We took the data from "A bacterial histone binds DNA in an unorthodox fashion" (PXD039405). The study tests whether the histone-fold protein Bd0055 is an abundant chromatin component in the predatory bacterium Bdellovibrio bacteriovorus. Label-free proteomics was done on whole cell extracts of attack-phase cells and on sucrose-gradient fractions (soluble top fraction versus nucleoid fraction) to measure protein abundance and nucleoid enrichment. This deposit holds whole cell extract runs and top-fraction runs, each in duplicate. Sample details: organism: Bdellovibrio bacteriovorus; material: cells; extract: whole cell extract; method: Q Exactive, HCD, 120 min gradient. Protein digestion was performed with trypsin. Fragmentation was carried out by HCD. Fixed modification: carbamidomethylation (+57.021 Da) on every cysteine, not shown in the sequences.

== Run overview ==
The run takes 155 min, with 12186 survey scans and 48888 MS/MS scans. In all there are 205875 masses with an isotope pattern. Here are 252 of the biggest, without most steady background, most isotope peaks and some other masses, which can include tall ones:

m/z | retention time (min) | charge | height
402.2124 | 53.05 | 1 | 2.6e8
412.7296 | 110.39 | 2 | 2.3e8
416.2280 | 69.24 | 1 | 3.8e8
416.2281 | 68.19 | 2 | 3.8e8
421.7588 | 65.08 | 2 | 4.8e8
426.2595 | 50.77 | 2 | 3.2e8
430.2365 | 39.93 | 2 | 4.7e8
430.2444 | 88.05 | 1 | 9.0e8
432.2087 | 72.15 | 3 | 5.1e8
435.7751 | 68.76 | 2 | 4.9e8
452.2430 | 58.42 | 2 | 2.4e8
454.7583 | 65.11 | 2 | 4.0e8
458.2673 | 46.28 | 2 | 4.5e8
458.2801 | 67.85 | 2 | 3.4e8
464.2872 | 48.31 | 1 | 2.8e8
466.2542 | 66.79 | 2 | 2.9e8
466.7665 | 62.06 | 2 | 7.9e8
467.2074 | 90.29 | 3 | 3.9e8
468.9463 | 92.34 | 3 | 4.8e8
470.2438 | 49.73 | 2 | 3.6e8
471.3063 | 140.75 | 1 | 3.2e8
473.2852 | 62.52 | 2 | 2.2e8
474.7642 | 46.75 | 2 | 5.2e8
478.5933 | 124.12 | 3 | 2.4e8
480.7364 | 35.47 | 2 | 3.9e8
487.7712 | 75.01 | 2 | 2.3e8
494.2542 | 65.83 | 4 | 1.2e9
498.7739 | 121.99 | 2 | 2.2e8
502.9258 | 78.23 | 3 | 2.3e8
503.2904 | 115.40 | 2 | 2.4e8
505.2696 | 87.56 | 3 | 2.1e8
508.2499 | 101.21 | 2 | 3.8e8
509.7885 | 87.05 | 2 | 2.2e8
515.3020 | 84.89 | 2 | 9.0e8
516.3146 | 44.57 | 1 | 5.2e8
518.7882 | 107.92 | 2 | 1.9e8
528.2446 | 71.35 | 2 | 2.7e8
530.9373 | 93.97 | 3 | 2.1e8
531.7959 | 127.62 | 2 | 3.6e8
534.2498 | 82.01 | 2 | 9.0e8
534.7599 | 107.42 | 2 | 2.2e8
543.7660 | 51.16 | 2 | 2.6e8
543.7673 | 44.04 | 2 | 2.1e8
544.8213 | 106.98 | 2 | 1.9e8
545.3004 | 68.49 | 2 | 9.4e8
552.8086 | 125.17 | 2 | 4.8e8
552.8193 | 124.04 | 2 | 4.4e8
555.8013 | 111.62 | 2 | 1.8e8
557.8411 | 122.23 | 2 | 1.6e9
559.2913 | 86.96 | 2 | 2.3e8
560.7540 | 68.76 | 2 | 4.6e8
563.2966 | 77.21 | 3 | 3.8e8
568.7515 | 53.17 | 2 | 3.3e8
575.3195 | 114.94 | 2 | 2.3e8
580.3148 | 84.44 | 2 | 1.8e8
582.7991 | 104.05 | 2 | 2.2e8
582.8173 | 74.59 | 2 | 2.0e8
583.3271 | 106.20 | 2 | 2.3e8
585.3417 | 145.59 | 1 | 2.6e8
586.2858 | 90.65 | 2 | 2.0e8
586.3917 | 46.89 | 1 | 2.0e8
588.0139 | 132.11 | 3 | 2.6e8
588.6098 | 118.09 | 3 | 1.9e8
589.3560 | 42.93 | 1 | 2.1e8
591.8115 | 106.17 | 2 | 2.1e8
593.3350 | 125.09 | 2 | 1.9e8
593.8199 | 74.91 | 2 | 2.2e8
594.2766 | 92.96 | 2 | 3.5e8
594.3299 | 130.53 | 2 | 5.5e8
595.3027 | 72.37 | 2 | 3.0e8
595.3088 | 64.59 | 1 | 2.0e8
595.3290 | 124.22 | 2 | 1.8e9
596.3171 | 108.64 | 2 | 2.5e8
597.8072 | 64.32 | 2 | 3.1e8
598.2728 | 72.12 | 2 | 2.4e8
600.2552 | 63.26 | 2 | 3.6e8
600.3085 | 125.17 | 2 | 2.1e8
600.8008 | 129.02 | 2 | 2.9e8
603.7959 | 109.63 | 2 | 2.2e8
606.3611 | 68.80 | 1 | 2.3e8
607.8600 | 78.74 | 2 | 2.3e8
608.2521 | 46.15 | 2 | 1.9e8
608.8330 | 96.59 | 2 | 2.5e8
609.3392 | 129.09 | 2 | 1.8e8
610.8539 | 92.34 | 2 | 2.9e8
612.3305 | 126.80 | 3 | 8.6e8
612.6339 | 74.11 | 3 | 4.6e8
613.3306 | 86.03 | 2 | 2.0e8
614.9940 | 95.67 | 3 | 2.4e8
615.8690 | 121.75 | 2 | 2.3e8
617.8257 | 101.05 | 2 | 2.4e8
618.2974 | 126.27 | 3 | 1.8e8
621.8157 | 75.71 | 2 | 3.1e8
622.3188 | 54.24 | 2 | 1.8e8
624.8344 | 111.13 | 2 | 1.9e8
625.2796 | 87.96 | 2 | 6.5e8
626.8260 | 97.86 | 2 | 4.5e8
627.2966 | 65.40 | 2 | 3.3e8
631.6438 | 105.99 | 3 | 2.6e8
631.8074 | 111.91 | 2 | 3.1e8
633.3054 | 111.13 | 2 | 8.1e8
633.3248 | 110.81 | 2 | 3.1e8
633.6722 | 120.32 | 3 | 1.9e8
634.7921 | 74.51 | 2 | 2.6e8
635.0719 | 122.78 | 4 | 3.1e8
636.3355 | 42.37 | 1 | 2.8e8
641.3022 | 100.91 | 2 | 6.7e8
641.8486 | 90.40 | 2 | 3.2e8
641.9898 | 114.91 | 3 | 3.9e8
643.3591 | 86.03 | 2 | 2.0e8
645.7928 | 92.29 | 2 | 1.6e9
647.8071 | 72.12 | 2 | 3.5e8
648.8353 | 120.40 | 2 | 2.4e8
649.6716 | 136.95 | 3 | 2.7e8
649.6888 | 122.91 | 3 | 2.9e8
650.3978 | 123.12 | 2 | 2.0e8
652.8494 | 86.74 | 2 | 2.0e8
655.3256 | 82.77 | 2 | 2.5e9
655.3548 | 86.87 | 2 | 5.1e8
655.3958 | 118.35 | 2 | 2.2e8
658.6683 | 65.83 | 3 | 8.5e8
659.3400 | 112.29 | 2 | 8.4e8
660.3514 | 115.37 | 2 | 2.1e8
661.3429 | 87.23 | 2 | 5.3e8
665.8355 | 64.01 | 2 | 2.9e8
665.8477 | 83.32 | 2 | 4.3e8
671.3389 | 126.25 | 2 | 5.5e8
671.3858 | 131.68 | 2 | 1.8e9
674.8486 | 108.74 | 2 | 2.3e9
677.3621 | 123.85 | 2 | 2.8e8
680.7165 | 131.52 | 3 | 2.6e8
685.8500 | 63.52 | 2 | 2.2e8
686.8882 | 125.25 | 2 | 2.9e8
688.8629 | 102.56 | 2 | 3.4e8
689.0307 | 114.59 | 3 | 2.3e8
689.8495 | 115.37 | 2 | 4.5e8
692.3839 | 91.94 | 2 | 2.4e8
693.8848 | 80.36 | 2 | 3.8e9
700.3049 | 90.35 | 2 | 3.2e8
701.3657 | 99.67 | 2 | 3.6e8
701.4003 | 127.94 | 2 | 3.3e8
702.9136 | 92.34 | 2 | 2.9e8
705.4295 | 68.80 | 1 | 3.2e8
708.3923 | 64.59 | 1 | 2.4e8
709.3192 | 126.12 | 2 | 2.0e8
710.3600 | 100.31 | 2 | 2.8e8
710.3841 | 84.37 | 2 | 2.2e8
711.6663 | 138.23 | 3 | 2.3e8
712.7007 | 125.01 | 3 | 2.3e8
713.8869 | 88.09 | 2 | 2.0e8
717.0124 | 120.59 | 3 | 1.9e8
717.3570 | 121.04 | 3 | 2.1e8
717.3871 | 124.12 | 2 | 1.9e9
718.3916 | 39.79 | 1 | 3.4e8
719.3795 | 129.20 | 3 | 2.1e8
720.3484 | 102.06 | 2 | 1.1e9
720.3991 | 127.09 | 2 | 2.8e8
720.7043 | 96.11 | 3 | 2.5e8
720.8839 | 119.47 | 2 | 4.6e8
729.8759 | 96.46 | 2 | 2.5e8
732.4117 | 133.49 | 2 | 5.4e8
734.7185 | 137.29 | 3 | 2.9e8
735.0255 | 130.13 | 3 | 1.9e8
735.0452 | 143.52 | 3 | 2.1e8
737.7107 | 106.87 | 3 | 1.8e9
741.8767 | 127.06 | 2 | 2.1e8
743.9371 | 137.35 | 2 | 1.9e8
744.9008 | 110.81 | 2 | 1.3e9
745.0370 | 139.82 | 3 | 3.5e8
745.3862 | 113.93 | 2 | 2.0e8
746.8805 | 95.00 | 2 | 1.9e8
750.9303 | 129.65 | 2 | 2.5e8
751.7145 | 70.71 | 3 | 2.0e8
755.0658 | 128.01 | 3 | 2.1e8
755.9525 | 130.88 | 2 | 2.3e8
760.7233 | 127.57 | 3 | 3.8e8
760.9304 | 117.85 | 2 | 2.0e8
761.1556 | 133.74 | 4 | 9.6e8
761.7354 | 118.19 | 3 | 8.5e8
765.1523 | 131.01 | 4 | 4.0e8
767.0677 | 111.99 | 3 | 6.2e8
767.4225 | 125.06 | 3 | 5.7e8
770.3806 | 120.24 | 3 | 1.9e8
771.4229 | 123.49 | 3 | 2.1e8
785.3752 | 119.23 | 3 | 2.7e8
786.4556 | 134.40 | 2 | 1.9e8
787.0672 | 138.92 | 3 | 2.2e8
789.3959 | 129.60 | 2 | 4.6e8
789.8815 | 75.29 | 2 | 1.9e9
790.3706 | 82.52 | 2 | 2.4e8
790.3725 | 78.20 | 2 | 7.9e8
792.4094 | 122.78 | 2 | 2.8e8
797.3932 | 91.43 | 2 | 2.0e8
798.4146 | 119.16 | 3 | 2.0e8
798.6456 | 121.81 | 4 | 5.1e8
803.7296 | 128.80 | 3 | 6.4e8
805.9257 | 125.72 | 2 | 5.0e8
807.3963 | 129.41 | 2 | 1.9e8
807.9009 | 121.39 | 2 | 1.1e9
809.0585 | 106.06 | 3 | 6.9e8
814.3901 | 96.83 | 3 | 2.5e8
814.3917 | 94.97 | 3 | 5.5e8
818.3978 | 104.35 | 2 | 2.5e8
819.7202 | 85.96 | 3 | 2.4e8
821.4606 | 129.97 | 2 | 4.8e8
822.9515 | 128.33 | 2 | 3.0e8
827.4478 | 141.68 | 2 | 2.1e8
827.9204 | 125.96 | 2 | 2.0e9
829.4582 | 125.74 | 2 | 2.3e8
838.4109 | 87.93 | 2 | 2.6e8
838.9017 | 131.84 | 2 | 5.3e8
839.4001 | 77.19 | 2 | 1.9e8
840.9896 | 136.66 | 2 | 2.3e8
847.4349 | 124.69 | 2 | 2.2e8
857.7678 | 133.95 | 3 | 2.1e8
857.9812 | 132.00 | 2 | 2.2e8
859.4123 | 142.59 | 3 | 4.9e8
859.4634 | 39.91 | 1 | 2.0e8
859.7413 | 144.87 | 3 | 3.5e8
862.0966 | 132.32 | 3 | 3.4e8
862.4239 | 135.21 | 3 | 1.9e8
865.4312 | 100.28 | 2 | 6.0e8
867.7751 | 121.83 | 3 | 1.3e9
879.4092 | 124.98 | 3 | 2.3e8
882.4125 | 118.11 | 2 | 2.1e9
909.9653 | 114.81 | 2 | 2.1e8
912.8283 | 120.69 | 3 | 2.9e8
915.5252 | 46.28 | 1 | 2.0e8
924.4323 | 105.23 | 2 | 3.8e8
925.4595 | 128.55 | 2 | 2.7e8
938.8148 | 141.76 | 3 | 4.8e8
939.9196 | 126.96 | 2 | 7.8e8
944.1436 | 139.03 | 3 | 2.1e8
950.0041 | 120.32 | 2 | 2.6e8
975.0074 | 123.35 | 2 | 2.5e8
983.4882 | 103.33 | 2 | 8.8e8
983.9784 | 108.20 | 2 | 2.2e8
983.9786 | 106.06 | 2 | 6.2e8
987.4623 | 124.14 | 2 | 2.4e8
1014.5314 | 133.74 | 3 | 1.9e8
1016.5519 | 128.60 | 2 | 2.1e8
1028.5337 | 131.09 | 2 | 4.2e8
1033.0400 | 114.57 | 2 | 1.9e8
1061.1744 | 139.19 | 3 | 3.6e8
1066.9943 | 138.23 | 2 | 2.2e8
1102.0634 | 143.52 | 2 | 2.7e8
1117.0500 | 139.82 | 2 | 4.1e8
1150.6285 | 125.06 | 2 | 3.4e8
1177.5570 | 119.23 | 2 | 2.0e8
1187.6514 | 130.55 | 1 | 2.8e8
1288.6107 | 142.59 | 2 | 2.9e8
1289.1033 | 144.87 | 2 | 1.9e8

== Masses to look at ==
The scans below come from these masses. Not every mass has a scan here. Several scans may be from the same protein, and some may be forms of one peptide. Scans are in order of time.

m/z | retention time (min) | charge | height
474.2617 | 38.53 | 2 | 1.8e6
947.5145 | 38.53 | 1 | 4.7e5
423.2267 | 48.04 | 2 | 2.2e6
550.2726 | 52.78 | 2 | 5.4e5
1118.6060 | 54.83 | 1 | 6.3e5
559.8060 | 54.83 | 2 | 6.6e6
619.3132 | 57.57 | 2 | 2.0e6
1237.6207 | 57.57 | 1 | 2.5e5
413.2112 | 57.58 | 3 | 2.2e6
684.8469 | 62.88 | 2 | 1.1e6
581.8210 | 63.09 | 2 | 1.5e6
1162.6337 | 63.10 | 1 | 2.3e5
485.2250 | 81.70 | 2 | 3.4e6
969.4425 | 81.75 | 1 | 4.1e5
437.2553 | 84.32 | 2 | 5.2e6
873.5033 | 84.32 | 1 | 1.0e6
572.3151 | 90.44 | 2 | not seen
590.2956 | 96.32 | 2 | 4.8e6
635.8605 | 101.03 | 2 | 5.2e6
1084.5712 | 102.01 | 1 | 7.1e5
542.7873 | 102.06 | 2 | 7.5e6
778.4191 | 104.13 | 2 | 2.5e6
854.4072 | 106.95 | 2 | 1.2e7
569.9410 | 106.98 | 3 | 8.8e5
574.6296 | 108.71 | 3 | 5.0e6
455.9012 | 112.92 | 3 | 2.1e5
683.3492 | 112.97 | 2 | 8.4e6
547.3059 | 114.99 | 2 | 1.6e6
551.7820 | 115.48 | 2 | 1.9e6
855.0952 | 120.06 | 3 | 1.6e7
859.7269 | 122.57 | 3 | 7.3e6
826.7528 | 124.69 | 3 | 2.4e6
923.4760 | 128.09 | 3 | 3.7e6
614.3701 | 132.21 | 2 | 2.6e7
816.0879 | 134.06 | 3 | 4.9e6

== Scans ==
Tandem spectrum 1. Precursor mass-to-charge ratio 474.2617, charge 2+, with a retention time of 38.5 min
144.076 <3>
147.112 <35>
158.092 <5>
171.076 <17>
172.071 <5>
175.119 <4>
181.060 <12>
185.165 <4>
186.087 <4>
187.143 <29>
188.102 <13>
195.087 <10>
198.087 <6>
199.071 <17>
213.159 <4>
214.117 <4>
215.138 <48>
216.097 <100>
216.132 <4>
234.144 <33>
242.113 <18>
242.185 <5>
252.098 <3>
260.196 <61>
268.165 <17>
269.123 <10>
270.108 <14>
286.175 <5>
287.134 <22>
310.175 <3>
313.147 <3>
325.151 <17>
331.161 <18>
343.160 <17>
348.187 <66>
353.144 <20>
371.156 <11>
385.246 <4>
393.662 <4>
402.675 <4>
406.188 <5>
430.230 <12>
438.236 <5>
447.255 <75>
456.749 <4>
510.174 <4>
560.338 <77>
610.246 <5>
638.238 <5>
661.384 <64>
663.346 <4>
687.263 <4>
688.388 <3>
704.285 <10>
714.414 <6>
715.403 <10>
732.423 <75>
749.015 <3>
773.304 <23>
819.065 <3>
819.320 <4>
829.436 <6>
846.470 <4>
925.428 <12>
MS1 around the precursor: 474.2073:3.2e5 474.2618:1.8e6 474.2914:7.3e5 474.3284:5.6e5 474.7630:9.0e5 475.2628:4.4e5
Ions assigned: y1 147.112, int NA-CO 158.092, int IV-CO 185.165, int NA 186.087, int TI-CO 187.143, a2 188.102, b2-H2O 198.087, b2-NH3 199.071, int IV 213.159, int VN 214.117, int TI 215.138, b2 216.097, y2-H2O 216.132, y2 234.144, int ATI-H2O 268.165, b3-H2O 269.123, b3-NH3 270.108, int ATI 286.175, b3 287.134, y3-NH3 331.161, y3 348.187, b4-NH3 371.156, int ATIV 385.246, y4-NH3 430.230, y4 447.255, y5 560.338, y6 661.384, y7-H2O 714.414, y7-NH3 715.403, y7 732.423, y8-NH3 829.436, y8 846.470
Suggested sequence: TNATIVNSK (near certain, 99%)
Protein: Cytochrome c domain-containing protein (Bd2529, Q6MK81)

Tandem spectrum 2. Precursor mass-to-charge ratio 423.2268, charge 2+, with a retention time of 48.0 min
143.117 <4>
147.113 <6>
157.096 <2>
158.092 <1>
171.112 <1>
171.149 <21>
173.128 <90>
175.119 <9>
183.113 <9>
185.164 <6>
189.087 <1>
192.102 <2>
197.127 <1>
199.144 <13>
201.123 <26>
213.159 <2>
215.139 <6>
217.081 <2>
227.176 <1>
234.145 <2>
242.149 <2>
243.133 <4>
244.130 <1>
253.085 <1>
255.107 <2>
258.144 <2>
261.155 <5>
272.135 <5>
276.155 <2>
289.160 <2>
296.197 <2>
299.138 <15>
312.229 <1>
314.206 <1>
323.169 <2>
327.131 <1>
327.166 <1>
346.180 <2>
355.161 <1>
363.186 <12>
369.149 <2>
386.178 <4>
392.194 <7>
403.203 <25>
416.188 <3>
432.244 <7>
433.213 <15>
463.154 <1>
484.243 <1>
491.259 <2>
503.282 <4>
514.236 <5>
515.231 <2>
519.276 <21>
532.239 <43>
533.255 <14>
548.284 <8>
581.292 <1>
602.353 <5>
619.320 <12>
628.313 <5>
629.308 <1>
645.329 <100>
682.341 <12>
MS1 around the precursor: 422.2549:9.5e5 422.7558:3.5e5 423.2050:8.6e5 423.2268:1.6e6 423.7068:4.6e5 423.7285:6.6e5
Ions assigned: y1-NH3 158.092, a2 173.128, y1 175.119, b2-H2O 183.113, b2 201.123, int LE-CO 215.139, int LL 227.176, int LE 243.133, y2-NH3 272.135, y2 289.160, b3-H2O 296.197, b3 314.206, y5 2+ 323.169, y3-NH3 386.178, y3 403.203, y4-H2O 514.236, y5 645.329
Suggested sequence: SLLENNR (near certain, 98%)
Protein: ABC-type transport system involved in gliding motility (gldG, Q6MP41)

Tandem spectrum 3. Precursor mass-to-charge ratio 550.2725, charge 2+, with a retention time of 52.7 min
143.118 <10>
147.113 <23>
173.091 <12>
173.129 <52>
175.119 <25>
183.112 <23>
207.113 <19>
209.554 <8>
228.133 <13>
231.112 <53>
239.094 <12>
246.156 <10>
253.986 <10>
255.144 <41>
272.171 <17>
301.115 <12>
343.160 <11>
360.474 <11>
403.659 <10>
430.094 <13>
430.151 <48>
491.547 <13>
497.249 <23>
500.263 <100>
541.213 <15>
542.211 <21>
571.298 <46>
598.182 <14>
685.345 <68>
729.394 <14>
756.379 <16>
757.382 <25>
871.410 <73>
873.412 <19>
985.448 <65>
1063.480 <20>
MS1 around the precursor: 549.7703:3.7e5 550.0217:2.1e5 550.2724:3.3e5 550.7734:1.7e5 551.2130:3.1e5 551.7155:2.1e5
Ions assigned: y1 175.119, b2 228.133, y2-NH3 255.144, y2 272.171, int NDA 301.115, b3 343.160, y4 500.263, y5 571.298, y6 685.345, y7 756.379, y7 M+1 757.382, y8 871.410, y9 985.448
Suggested sequence: INDANAPMPR with an M+1 precursor (near certain, 99%)
Protein: Cytochrome c domain-containing protein (Bd2529, Q6MK81)

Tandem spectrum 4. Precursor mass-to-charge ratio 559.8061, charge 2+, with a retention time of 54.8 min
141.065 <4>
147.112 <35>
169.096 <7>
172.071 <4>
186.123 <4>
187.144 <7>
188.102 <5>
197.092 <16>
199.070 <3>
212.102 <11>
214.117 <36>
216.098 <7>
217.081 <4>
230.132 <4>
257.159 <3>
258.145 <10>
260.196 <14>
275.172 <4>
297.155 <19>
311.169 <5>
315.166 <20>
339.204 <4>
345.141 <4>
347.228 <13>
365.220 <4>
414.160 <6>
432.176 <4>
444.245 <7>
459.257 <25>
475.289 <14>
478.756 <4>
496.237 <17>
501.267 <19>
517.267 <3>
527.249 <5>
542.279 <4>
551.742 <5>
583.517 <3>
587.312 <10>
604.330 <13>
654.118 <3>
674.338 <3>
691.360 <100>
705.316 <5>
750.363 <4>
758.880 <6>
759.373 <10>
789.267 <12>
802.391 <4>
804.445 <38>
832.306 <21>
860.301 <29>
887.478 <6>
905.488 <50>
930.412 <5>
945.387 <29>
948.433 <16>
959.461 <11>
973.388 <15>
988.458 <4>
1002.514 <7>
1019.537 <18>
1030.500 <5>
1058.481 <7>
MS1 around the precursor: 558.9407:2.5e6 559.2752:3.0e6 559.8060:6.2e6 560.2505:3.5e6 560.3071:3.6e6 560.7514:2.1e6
Ions assigned: y1 147.112, a2 186.123, int NT-CO 188.102, b2-NH3 197.092, int SE-H2O 199.070, b2 214.117, int NT 216.098, int SE 217.081, y2 260.196, b3-H2O 297.155, b3 315.166, int SEQ 345.141, y3 347.228, y8-H2O 2+ 444.245, y4 475.289, y9-H2O 2+ 501.267, y5 604.330, y6-NH3 674.338, y6 691.360, y7 804.445, y8-H2O 887.478, y8 905.488, y9-NH3 1002.514, y9 1019.537
Suggested sequence: VNTLSEQSIK (near certain, 99%)
Protein: ABC-type transport system involved in gliding motility (gldG, Q6MP41)

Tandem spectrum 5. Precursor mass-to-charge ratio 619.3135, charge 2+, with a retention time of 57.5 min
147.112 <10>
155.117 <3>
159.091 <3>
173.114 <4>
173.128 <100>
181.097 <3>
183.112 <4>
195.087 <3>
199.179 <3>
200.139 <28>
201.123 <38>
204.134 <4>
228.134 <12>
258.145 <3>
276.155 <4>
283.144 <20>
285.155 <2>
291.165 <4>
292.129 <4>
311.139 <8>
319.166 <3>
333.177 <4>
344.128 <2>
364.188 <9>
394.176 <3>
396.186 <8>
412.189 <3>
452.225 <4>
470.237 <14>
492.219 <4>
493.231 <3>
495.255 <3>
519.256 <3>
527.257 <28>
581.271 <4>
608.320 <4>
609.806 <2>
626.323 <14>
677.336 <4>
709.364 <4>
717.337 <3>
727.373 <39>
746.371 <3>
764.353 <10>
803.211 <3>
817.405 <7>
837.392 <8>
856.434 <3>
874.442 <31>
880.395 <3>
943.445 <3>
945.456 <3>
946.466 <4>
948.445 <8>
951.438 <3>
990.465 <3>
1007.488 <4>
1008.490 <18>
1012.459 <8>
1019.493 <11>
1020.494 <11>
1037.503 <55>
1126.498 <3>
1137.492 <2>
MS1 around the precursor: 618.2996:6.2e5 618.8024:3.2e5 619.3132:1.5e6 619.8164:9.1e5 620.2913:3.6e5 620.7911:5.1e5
Ions assigned: y1 147.112, a2 173.128, b2-H2O 183.112, int GH 195.087, b2 201.123, y2-H2O 258.145, y2 276.155, int YF-CO 283.144, int YF 311.139, y3 333.177, b3 364.188, int YFT-H2O 394.176, int YFT 412.189, y4-H2O 452.225, y4 470.237, y9 2+ 519.256, y5 527.257, y6-H2O 608.320, y6 626.323, y7-H2O 709.364, y7 727.373, y8-H2O 856.434, y8 874.442, y9-H2O 1019.493, y9-H2O M+1 1020.494, y9 1037.503
Suggested sequence: TVYFTVGHGEK (near certain, 99%)
Protein: ABC-type transport system involved in gliding motility (gldG, Q6MP41)

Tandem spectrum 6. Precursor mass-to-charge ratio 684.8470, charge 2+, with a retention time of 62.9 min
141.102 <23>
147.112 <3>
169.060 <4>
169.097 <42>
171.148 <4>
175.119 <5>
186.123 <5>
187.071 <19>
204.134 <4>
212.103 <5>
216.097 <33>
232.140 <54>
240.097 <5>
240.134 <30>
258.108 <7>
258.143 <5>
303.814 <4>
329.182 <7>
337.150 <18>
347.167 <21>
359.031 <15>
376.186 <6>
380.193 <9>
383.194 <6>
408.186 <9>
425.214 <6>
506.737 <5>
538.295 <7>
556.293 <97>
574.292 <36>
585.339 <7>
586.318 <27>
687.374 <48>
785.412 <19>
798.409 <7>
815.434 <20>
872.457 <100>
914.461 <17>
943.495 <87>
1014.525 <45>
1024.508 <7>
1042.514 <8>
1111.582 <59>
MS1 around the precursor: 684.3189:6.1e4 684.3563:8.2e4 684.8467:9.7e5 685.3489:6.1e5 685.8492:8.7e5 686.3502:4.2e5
Ions assigned: int AP-CO 141.102, b2-H2O 169.060, int AP 169.097, y1 175.119, b2 187.071, y2 232.140, b3-H2O 240.097, int APA 240.134, b3 258.108, b4-H2O 337.150, y3 347.167, b5-H2O 408.186, int PAAGQ 425.214, int PAAGQI 538.295, y11 2+ 556.293, y5 574.292, y6 687.374, y7-NH3 798.409, y7 815.434, y8 872.457, y9 943.495, y10 1014.525, y11 1111.582
Suggested sequence: EGAPAAGQIQVDGR (near certain, 99%)
Protein: histidine kinase (Bd0620, Q6MQ63)

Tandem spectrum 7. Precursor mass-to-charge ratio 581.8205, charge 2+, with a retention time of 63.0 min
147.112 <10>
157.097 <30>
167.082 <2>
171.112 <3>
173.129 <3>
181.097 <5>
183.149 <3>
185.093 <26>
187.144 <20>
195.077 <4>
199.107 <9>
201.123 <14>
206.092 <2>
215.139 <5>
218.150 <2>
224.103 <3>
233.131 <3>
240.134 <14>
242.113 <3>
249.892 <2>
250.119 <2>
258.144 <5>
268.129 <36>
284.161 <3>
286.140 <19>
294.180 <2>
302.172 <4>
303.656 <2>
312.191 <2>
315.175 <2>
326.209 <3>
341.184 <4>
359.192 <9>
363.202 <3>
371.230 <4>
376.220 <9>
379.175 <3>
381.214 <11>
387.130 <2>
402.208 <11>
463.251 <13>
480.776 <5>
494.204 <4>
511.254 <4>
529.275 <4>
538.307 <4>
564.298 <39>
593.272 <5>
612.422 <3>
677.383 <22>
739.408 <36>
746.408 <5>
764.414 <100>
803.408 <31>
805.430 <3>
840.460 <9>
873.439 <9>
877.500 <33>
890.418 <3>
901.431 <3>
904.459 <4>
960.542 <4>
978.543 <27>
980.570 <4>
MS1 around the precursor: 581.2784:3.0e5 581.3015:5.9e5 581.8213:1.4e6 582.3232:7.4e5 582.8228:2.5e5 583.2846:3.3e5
Ions assigned: y1 147.112, a2 157.097, b2-H2O 167.082, int PT-CO 171.112, int PT-H2O 181.097, b2 185.093, int TI-CO 187.144, int PT 199.107, y2-NH3 201.123, int TI 215.139, y2 218.150, a3 258.144, b3-H2O 268.129, b3 286.140, int PTI-H2O 294.180, y3-NH3 302.172, int PTI 312.191, y4-NH3 359.192, y4 376.220, b4-H2O 381.214, y5 463.251, y10-H2O 2+ 480.776, y11 2+ 538.307, y6 564.298, y7 677.383, y8-H2O 746.408, y8 764.414, y9 877.500, y10-H2O 960.542, y10 978.543
Suggested sequence: SPTISITSGTAK (near certain, 99%)
Protein: Cytochrome c domain-containing protein (Bd2529, Q6MK81)
Likely also present: GTVTPIVDM[Oxidation]GR, 2+, precursor 581.30. Ions: y3 379.175, y4 494.204, y5 593.272, y7 803.408, y8 904.459

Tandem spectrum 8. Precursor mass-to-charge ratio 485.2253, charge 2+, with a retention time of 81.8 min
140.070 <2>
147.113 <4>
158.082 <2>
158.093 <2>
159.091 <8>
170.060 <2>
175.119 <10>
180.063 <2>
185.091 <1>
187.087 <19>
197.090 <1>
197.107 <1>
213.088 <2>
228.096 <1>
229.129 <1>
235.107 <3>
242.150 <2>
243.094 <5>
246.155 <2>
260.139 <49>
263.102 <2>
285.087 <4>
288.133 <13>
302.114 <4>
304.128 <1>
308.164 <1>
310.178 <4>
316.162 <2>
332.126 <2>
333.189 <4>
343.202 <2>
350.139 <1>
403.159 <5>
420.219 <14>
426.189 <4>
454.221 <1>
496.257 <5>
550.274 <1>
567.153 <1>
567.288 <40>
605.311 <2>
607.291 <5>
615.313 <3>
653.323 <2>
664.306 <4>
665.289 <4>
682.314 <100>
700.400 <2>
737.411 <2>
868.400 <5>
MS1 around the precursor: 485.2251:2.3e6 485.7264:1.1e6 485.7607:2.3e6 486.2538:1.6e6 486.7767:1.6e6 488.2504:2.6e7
Ions assigned: y1-NH3 158.093, Imm-W 159.091, y1 175.119, y2-NH3 229.129, int FS 235.107, y2 246.155, a2 260.139, int DF 263.102, b2 288.133, int WD 302.114, y3-NH3 316.162, y3 333.189, b3 403.159, y4 420.219, y7-NH3 2+ 426.189, y5 567.288, y6-H2O 664.306, y6-NH3 665.289, y6 682.314, y7 868.400
Suggested sequence: TWDFSSAR (near certain, 99%)
Protein: ABC-type transport system involved in gliding motility (gldG, Q6MP41)

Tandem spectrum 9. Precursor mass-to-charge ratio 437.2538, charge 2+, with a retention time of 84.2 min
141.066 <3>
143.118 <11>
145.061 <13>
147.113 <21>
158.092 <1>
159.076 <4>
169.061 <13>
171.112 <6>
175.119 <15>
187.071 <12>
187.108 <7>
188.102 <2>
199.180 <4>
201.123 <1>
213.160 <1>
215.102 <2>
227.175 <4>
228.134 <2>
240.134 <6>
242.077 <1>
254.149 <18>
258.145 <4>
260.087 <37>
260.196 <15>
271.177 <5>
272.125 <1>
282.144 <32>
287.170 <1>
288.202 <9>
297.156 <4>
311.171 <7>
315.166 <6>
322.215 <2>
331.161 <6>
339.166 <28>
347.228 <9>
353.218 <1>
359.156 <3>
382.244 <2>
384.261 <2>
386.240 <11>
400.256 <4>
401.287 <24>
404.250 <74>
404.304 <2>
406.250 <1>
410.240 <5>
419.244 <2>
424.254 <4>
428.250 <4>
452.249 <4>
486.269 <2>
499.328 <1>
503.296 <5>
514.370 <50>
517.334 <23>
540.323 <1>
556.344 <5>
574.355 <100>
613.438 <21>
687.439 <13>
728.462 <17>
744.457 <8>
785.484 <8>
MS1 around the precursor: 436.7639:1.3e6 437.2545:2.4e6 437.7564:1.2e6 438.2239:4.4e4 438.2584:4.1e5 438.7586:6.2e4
Ions assigned: int GL-CO 143.118, int GS 145.061, y1 147.113, a2 159.076, b2-H2O 169.061, int GL 171.112, b2 187.071, int SL 201.123, int GLG 228.134, int LGS-H2O 240.134, int LGS 258.145, y2 260.196, b3-H2O 282.144, int GLGS 315.166, b4-H2O 339.166, y3 347.228, y4-H2O 386.240, y4 404.250, p-H2O 2+ 428.250, b5-H2O 452.249, y5-H2O 499.328, y5 517.334, y6-H2O 556.344, y6 574.355, y7 687.439, y8 744.457
Suggested sequence: EGLGLGSLK (near certain, 99%)
Protein: ABC-type transport system involved in gliding motility (gldG, Q6MP41)

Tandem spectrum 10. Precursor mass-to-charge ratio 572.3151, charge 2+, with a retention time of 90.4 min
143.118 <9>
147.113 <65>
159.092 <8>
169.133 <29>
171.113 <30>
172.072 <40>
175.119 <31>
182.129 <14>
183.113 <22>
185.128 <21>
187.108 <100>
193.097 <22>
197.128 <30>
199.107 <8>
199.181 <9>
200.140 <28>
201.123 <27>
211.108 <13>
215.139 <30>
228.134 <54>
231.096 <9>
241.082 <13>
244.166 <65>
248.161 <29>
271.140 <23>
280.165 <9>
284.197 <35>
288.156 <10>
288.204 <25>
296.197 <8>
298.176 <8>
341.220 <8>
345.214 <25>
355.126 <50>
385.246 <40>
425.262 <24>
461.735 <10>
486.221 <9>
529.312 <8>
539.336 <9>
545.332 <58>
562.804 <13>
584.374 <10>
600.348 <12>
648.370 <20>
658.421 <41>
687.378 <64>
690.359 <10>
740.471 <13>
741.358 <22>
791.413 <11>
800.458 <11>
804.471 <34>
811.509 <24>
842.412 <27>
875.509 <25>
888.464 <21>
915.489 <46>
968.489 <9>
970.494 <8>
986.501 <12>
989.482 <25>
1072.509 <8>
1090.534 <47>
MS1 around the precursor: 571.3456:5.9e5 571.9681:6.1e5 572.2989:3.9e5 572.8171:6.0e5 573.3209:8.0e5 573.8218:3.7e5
Ions assigned: y1 147.113, a2 231.096, b2-H2O 241.082, y2 244.166, y3 345.214, b3-H2O 355.126, b4 486.221, y5 545.332, y6 658.421
Suggested sequence: EENLISITPK (near certain, 99%)
Protein: ABC-type transport system involved in gliding motility (gldG, Q6MP41)
Likely also present: VQLSPVTFTSNDHLR, 3+, precursor 571.97. Ions: y1 175.119, b2 228.134, y2 288.204, b3 341.220, y3 425.262, y7 842.412, y8 989.482, y9 1090.534

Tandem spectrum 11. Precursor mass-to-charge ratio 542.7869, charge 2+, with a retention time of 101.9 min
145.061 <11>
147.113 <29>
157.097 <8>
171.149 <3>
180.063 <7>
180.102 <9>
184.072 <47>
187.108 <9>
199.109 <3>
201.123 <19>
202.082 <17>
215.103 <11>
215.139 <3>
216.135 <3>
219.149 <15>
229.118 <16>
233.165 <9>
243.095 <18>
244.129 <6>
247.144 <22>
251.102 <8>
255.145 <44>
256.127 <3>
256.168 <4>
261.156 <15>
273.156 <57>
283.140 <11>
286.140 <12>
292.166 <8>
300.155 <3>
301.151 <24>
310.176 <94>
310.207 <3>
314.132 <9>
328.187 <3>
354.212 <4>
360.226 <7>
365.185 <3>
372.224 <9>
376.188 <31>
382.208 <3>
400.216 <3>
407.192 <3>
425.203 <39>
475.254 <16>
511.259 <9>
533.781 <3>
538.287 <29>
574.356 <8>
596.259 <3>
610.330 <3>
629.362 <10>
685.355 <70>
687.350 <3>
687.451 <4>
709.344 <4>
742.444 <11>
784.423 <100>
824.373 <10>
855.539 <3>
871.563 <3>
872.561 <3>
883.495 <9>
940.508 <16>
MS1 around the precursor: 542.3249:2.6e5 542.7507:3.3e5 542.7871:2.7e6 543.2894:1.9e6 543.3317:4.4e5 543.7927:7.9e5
Ions assigned: b2 145.061, y1 147.113, int GV 157.097, b3-H2O 184.072, int LD-CO 201.123, b3 202.082, int VF-CO 219.149, int LD 229.118, int SGV 244.129, int VF 247.144, int GVV 256.168, a4 273.156, b4-H2O 283.140, y2-H2O 292.166, b4 301.151, y2 310.176, int VFL 360.226, a5 372.224, int FLD 376.188, b5-H2O 382.208, b5 400.216, y3-H2O 407.192, y3 425.203, int VFLD 475.254, p-H2O 2+ 533.781, y4 538.287, y5 685.355, y6 784.423, y7 883.495, y8 940.508
Suggested sequence: GSGVVFLDYK (near certain, 99%)
Protein: ABC-type transport system involved in gliding motility (gldG, Q6MP41)

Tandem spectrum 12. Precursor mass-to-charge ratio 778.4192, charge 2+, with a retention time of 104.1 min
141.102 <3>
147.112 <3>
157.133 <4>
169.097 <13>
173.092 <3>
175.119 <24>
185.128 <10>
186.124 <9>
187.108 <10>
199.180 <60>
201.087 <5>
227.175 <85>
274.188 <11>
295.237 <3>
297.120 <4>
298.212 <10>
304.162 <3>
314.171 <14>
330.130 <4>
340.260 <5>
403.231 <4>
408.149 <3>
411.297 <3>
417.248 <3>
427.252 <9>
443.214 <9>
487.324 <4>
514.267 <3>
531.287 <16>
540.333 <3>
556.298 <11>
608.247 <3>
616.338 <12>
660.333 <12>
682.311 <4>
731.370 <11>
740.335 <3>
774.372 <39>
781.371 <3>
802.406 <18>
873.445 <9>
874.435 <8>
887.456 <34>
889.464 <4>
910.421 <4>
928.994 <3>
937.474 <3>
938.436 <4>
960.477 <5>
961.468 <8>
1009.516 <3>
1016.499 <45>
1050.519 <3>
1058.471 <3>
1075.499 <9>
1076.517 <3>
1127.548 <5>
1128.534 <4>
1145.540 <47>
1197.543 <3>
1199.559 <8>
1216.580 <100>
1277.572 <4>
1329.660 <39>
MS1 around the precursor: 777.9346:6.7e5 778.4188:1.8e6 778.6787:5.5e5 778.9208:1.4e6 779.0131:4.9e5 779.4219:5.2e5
Ions assigned: int IA-CO 157.133, int AE-CO 173.092, y1 175.119, int IA 185.128, a2 199.180, int AE 201.087, b2 227.175, y2 274.188, int LIA 298.212, int IAE 314.171, int AEE 330.130, b3 340.260, y3 403.231, b4 411.297, int LIAE 427.252, int IAEE 443.214, y4-NH3 514.267, y4 531.287, b5 540.333, y5 660.333, y6 774.372, y7 887.456, y8 1016.499, y9 1145.540, y10-NH3 1199.559, y10 1216.580, y11 1329.660
Suggested sequence: ILIAEELNEQEVR (near certain, 99%)
Protein: histidine kinase (Bd0620, Q6MQ63)

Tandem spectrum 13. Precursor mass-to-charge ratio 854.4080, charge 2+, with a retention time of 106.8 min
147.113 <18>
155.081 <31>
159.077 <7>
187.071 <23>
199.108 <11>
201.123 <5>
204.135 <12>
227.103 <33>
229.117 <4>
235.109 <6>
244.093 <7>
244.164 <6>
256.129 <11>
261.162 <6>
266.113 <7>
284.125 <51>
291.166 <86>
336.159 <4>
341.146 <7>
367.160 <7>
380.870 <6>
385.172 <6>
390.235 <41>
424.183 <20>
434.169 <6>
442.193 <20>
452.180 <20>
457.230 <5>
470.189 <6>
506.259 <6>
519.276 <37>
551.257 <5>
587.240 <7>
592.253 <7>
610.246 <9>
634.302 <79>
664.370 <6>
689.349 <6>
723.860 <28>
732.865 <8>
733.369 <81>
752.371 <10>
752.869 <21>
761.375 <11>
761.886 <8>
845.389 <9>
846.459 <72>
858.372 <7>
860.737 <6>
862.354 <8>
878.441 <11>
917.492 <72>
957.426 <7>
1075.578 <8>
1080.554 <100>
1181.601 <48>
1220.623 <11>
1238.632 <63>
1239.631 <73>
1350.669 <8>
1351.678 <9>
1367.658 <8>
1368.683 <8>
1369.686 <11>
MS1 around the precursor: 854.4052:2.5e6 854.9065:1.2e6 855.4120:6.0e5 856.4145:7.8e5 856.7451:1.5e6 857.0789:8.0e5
Ions assigned: y1 147.113, int GP 155.081, a2 159.077, b2 187.071, int PE-CO 199.108, int EV-CO 201.123, y2 204.135, int PE 227.103, int EV 229.117, int YA 235.109, b3 244.093, int EGP-H2O 266.113, int EGP 284.125, y3 291.166, b4 341.146, int PEGT 385.172, y4 390.235, a5 442.193, b5-H2O 452.180, int LVDE 457.230, b5 470.189, y5 519.276, b7-H2O 610.246, y6 634.302, y14-H2O 2+ 723.860, y14 2+ 732.865, y7 733.369, y15-H2O 2+ 752.371, y15-NH3 2+ 752.869, y15 2+ 761.375, y8 846.459, b9 862.354, y9 917.492, b10-H2O 957.426, y10 1080.554, y11 1181.601, y12-H2O 1220.623, y12 1238.632, y12 M+1 1239.631, y13 1367.658
Suggested sequence: GEGPEGTYALVDEVSGK (near certain, 99%)
Protein: ABC-type transport system involved in gliding motility (gldG, Q6MP41)

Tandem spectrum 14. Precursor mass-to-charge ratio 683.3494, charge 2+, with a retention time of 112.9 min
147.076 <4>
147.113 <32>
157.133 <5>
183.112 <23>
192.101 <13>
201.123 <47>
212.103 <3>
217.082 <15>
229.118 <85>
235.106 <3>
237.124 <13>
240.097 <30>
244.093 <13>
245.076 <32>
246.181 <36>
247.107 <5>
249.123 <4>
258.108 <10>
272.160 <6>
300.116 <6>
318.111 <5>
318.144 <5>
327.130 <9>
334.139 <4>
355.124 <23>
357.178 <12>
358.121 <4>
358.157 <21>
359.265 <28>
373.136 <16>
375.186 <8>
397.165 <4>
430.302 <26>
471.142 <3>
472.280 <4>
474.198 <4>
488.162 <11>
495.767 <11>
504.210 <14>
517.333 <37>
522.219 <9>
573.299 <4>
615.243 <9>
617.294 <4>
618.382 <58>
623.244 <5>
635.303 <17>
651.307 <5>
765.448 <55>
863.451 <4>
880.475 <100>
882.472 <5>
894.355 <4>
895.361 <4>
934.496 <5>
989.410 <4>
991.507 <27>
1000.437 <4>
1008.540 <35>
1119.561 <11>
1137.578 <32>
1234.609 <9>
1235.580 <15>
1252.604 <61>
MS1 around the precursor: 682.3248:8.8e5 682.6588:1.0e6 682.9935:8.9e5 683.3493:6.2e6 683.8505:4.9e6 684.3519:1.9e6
Ions assigned: y1 147.113, a2 201.123, int DE-CO 217.082, b2 229.118, int EQ-H2O 240.097, int QD 244.093, int DE 245.076, y2 246.181, int FT 249.123, int EQ 258.108, int SAL 272.160, int DEQ-H2O 355.124, b3 358.157, y3 359.265, int DEQ 373.136, y4 430.302, int DEQD 488.162, y9-H2O 2+ 495.767, y5 517.333, y6 618.382, y7 765.448, y8-NH3 863.451, y8 880.475, y9-NH3 991.507, y9 1008.540, y10-H2O 1119.561, y10 1137.578, y11-NH3 1235.580, y11 1252.604
Suggested sequence: IDEQDFTSALVK (near certain, 99%)
Protein: ABC-type transport system involved in gliding motility (gldG, Q6MP41)

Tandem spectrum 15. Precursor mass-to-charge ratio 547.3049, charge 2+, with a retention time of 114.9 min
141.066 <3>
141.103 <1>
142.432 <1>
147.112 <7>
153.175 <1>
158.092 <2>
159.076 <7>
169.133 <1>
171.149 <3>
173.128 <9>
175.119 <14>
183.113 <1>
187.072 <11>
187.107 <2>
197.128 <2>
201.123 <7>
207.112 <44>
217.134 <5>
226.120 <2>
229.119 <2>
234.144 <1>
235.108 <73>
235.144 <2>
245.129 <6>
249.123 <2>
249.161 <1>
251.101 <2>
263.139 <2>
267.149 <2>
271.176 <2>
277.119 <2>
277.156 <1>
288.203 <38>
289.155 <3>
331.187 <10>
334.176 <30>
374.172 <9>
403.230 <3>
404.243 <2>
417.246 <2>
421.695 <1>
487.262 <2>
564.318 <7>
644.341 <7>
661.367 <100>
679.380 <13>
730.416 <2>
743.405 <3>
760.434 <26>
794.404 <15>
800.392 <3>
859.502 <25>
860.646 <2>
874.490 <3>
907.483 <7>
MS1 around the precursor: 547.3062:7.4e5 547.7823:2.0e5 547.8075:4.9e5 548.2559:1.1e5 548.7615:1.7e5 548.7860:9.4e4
Ions assigned: y1-NH3 158.092, int VP-CO 169.133, y1 175.119, int VP 197.128, a2 207.112, int PF-CO 217.134, b2 235.108, int YV-CO 235.144, int PF 245.129, int FE-CO 249.123, int YV 263.139, y2-NH3 271.176, int FE 277.119, y2 288.203, y5 2+ 331.187, b3 334.176, int PFE 374.172, y3 417.246, y4 564.318, y5-NH3 644.341, y5 661.367, y6-NH3 743.405, y6 760.434, y7 859.502
Suggested sequence: AYVVPFELR (near certain, 99%)
Protein: histidine kinase (Bd0620, Q6MQ63)
Likely also present: GELDYLDLR, 2+, precursor 547.28. Ions: b2 187.072, y3 403.230, y5 679.380, y6 794.404, y7 907.483

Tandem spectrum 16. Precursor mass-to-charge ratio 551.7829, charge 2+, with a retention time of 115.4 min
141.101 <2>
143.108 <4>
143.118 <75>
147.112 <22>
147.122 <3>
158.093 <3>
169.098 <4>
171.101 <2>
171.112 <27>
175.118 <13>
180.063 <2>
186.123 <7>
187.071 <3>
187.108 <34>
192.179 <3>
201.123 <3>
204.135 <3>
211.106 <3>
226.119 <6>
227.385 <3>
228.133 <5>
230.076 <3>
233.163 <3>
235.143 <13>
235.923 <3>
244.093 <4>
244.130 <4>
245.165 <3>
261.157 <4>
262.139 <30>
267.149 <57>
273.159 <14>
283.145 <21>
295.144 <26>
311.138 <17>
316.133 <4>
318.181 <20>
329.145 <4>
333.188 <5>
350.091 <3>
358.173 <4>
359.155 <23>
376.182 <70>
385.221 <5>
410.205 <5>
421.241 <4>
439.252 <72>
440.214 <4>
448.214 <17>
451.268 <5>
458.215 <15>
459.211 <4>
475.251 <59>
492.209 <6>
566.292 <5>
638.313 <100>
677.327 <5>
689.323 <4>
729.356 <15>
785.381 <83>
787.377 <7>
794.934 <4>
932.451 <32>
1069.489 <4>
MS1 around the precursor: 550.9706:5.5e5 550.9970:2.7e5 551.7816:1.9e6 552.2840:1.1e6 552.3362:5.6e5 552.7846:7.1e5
Ions assigned: a2 143.118, y1 147.112, b2 171.112, int ND 230.076, y2-H2O 244.130, y2 262.139, int FF-CO 267.149, int FY-CO 283.145, int FF 295.144, int FY 311.138, b3 318.181, int VND 329.145, y3-H2O 358.173, y3-NH3 359.155, y3 376.182, int FYV 410.205, y7-NH3 2+ 458.215, y4 475.251, int YVND 492.209, y5 638.313, y6 785.381, y7 932.451
Suggested sequence: GLFFYVNDK (near certain, 99%)
Protein: Cytochrome c domain-containing protein (Bd2529, Q6MK81)

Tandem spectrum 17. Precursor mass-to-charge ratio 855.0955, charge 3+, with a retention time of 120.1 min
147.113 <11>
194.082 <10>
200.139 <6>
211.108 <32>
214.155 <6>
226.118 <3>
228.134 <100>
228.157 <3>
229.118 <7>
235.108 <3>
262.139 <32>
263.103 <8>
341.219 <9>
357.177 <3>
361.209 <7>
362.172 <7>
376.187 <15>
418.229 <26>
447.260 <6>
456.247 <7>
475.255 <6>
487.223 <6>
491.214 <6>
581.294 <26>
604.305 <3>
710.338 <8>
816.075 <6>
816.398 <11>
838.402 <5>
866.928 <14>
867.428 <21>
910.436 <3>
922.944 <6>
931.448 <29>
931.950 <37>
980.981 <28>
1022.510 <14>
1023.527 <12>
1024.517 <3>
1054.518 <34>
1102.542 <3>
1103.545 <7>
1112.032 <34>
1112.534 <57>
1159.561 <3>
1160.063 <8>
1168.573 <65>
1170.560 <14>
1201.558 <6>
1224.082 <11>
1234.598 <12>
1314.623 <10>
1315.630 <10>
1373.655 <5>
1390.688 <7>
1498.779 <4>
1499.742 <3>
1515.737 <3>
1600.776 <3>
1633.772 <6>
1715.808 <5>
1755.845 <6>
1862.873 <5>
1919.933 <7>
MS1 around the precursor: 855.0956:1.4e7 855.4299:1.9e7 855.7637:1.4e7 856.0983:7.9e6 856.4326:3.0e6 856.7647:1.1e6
Ions assigned: y1 147.113, a2 200.139, b2-NH3 211.108, b2 228.134, int LD 229.118, int DF-CO 235.108, y2 262.139, int DF 263.103, b3 341.219, int QLD 357.177, y3 361.209, int DFV 362.172, int LDF 376.187, y4 418.229, b4 456.247, int LDFV 475.255, int DFVE 491.214, y5 581.294, y6 710.338, y7 838.402, y15 2+ 866.928, y15 2+ M+1 867.428, y16-NH3 2+ 922.944, y16 2+ 931.448, y16 2+ M+1 931.950, y17 2+ 980.981, y9 1022.510, y18 2+ 1054.518, y19 2+ 1112.032, y19 2+ M+1 1112.534, y20-H2O 2+ 1159.561, y20-NH3 2+ 1160.063, y20 2+ 1168.573, y21-NH3 2+ 1224.082, y11 1234.598, y12-NH3 1373.655, y12 1390.688, y14 1633.772, y15-NH3 1715.808
Suggested sequence: VQLDFVEVNERPDLAQEYGVDK (near certain, 99%)
Protein: ABC-type transport system involved in gliding motility (gldG, Q6MP41)

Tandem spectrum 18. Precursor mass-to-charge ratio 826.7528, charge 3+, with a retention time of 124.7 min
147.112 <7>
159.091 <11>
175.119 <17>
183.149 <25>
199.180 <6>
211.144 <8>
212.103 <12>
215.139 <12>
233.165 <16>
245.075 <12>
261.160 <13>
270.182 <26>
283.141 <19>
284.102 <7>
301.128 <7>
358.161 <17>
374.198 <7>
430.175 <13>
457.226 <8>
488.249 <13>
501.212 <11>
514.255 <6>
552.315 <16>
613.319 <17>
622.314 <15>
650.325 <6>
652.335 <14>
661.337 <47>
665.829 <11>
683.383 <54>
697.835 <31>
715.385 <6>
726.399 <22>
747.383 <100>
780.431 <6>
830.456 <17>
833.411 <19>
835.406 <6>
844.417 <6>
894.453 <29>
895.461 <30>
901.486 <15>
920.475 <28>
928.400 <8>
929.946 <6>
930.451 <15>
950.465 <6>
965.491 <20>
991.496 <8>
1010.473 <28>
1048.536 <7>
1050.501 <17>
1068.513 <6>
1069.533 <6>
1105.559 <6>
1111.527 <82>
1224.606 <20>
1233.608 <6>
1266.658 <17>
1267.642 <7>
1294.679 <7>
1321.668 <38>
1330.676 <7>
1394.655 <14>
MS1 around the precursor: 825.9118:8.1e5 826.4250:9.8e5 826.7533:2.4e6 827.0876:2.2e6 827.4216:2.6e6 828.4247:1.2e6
Ions assigned: y1 175.119, b3 270.182, int APN 283.141, int DEL 358.161, y6 2+ 374.198, int PNAM[Oxidation] 430.175, int PNAM[Oxidation]A 501.212, b6 613.319, y5 650.325, y12-CH4SO 2+ 665.829, y6-CH4SO 683.383, y12 2+ 697.835, b7 726.399, y6 747.383, y7-CH4SO 830.456, y7 894.453, y7 M+1 895.461, y8-CH4SO 901.486, y8 965.491, y11-CH4SO 1233.608, y12 1394.655
Suggested sequence: GVIVDELVSTAPNAM[Oxidation]AFPSM[Oxidation]QIR (very likely, 90%)
Protein: ABC-type transport system involved in gliding motility (gldG, Q6MP41)

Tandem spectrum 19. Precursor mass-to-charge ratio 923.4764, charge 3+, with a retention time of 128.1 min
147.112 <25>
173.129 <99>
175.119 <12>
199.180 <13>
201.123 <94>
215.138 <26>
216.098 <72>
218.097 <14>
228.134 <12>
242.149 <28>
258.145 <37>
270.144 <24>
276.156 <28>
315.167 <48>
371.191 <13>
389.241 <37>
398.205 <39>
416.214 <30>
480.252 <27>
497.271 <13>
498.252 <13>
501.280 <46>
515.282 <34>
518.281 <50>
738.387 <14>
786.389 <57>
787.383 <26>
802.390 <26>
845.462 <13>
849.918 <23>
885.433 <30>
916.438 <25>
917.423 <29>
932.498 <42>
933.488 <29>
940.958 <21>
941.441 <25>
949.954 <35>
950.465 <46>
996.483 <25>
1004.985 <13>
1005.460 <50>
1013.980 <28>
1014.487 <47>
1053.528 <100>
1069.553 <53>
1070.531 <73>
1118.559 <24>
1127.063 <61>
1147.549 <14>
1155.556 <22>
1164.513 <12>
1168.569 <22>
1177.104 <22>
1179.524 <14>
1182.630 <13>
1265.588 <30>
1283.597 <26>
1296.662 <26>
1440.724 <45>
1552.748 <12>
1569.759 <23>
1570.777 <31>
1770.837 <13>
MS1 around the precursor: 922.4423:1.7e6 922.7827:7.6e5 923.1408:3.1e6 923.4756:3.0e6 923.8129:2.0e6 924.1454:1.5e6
Ions assigned: y1 147.112, a2 173.129, b2 201.123, int SQ 216.098, int QV 228.134, int LQ 242.149, y2-H2O 258.145, b3-H2O 270.144, y2 276.156, int SQV 315.167, int LQE 371.191, y3 389.241, b4-H2O 398.205, b4 416.214, b5-H2O 497.271, b5-NH3 498.252, b5 515.282, y4 518.281, y7 845.462, y15 2+ 849.918, y16 2+ 885.433, y8 932.498, y17-H2O 2+ 940.958, y17-NH3 2+ 941.441, y17 2+ 949.954, y18-H2O 2+ 1004.985, y18-NH3 2+ 1005.460, y18 2+ 1013.980, y18 2+ M+1 1014.487, y9 1069.553, y19 2+ 1070.531, y20-NH3 2+ 1118.559, y20 2+ 1127.063, y10 1182.630, y11 1296.662, y13 1440.724, y14-NH3 1552.748, y14 1569.759
Suggested sequence: SLSQVLLQEAEEGSNLHSDLVEIEK with an M+1 precursor (near certain, 99%)
Protein: histidine kinase (Bd0620, Q6MQ63)

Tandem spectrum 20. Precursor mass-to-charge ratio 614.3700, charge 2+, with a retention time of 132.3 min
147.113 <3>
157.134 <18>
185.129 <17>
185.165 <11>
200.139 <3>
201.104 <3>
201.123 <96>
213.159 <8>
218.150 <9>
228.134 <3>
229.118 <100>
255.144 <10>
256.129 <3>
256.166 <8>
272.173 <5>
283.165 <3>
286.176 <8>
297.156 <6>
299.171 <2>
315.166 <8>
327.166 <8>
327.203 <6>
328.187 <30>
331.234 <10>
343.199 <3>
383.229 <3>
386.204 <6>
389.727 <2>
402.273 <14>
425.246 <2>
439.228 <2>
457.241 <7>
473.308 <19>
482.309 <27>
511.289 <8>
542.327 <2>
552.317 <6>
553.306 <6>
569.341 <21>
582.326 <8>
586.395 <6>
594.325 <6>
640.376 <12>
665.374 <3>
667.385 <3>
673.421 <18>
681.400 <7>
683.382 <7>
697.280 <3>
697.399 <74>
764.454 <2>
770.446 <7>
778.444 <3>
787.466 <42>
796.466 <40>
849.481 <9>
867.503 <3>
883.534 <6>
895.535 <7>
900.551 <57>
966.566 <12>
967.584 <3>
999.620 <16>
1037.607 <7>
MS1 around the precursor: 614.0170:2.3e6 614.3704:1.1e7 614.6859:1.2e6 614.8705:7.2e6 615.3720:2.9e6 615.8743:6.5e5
Ions assigned: y1 147.113, int IA-CO 157.134, int IA 185.129, int LV-CO 185.165, y2-H2O 200.139, a2 201.123, int LV 213.159, y2 218.150, int LN 228.134, b2 229.118, int IAA 256.166, int LNS-H2O 297.156, int LNS 315.166, int VLN 327.203, b3 328.187, y3 331.234, int SIAA 343.199, int NSIA 386.204, y4 402.273, y5 473.308, y6 586.395, y7 673.421, y8-NH3 770.446, y8 787.466, y9 900.551, y10 999.620
Suggested sequence: DLVLNSIAALAK (near certain, 99%)
Protein: ABC-type transport system involved in gliding motility (gldG, Q6MP41)

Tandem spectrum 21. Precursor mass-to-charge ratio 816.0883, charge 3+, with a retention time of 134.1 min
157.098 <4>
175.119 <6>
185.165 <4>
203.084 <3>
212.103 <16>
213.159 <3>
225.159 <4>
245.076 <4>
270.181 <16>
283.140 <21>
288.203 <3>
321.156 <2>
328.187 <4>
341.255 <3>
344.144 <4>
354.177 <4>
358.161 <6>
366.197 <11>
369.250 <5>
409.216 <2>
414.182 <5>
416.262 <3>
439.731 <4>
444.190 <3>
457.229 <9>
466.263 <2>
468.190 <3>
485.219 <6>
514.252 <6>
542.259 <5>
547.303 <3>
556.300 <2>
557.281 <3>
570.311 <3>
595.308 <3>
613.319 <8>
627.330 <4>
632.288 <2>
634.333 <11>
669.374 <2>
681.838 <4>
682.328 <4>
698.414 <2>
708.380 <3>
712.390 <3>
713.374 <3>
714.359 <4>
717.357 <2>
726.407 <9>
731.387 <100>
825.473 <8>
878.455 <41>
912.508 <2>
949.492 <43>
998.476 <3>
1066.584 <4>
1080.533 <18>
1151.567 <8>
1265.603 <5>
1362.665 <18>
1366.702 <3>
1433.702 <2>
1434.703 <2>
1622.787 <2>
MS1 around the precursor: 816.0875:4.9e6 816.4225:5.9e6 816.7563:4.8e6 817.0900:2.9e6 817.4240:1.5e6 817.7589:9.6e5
Relative to scan 18, the neutral mass is about 31.99 Da lighter. The peaks in common include scan 18's b3, b6, b7 and y1. Moved by the same mass, divided by the ion's charge: scan 18's y12 to 1362.665, y12 2+ to 681.838.
Ions assigned: b2 157.098, y1 175.119, int VI-CO 185.165, int AM 203.084, int PN 212.103, int VI 213.159, int DE 245.076, b3 270.181, int APN 283.140, y2 288.203, int IVD 328.187, a4 341.255, int VDE 344.144, int APNA 354.177, int DEL 358.161, y6 2+ 366.197, b4 369.250, int PNAM 414.182, y3 416.262, y7 2+ 439.731, int PSMQ 444.190, int IVDE 457.229, b5-H2O 466.263, int PNAMA 485.219, y4 547.303, b6-H2O 595.308, b6 613.319, int PNAMAF 632.288, y5 634.333, y12 2+ 681.838, y6-H2O 713.374, y6-NH3 714.359, y13 2+ 717.357, b7 726.407, y6 731.387, b8 825.473, y7 878.455, b9 912.508, y8 949.492, b11-H2O 1066.584, y9 1080.533, y10 1151.567, y11 1265.603, y12 1362.665, y13 1433.702, y13 M+1 1434.703
Suggested sequence: GVIVDELVSTAPNAMAFPSMQIR (near certain, 99%)
Protein: ABC-type transport system involved in gliding motility (gldG, Q6MP41)

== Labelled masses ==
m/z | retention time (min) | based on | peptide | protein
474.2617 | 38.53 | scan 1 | TNATIVNSK | Cytochrome c domain-containing protein (Q6MK81)
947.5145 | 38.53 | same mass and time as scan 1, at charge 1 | TNATIVNSK | Cytochrome c domain-containing protein (Q6MK81)
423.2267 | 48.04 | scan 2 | SLLENNR | gldG
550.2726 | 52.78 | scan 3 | INDANAPMPR with an M+1 precursor | Cytochrome c domain-containing protein (Q6MK81)
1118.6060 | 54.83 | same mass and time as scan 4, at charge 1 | VNTLSEQSIK | gldG
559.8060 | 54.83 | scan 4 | VNTLSEQSIK | gldG
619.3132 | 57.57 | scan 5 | TVYFTVGHGEK | gldG
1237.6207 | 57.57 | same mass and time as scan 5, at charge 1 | TVYFTVGHGEK | gldG
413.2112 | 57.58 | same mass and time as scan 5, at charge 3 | TVYFTVGHGEK | gldG
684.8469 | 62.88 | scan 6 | EGAPAAGQIQVDGR | histidine kinase (Q6MQ63)
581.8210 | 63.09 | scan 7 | SPTISITSGTAK | Cytochrome c domain-containing protein (Q6MK81)
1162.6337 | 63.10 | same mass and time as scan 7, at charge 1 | SPTISITSGTAK | Cytochrome c domain-containing protein (Q6MK81)
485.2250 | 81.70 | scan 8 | TWDFSSAR | gldG
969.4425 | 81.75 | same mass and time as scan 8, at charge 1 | TWDFSSAR | gldG
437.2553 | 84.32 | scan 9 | EGLGLGSLK | gldG
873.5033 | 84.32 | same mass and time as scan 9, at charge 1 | EGLGLGSLK | gldG
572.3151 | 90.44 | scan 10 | EENLISITPK | gldG
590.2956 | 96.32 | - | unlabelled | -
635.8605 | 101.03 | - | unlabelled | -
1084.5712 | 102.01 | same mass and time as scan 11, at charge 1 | GSGVVFLDYK | gldG
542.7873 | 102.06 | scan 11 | GSGVVFLDYK | gldG
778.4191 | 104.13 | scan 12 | ILIAEELNEQEVR | histidine kinase (Q6MQ63)
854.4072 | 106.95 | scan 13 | GEGPEGTYALVDEVSGK | gldG
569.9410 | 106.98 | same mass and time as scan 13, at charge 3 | GEGPEGTYALVDEVSGK | gldG
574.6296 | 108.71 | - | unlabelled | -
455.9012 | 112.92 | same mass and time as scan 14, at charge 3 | IDEQDFTSALVK | gldG
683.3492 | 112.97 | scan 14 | IDEQDFTSALVK | gldG
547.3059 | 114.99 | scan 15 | AYVVPFELR | histidine kinase (Q6MQ63)
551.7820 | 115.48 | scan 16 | GLFFYVNDK | Cytochrome c domain-containing protein (Q6MK81)
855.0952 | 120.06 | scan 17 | VQLDFVEVNERPDLAQEYGVDK | gldG
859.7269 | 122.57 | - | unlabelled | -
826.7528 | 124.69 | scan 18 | GVIVDELVSTAPNAM[Oxidation]AFPSM[Oxidation]QIR | gldG
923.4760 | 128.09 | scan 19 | SLSQVLLQEAEEGSNLHSDLVEIEK with an M+1 precursor | histidine kinase (Q6MQ63)
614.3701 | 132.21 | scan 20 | DLVLNSIAALAK | gldG
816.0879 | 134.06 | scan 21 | GVIVDELVSTAPNAMAFPSMQIR | gldG

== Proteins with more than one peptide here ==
- Scans 1, 3, 7 and 16: 4 peptides of Cytochrome c domain-containing protein (Bd2529, Q6MK81). These scans cover residues 179-187, 237-248, 253-261 and 388-397 of its 419 residues.
- Scans 2, 4, 5, 8, 9, 10, 11, 13, 14, 17, 18, 20 and 21: 12 peptides of ABC-type transport system involved in gliding motility (gldG, Q6MP41). These scans cover residues 94-111, 154-185, 194-205, 213-223, 230-245, 375-414 and 447-468 of its 511 residues.
- Scans 6, 12, 15 and 19: 4 peptides of histidine kinase (Bd0620, Q6MQ63). These scans cover residues 51-63, 241-249, 366-379 and 445-469 of its 640 residues.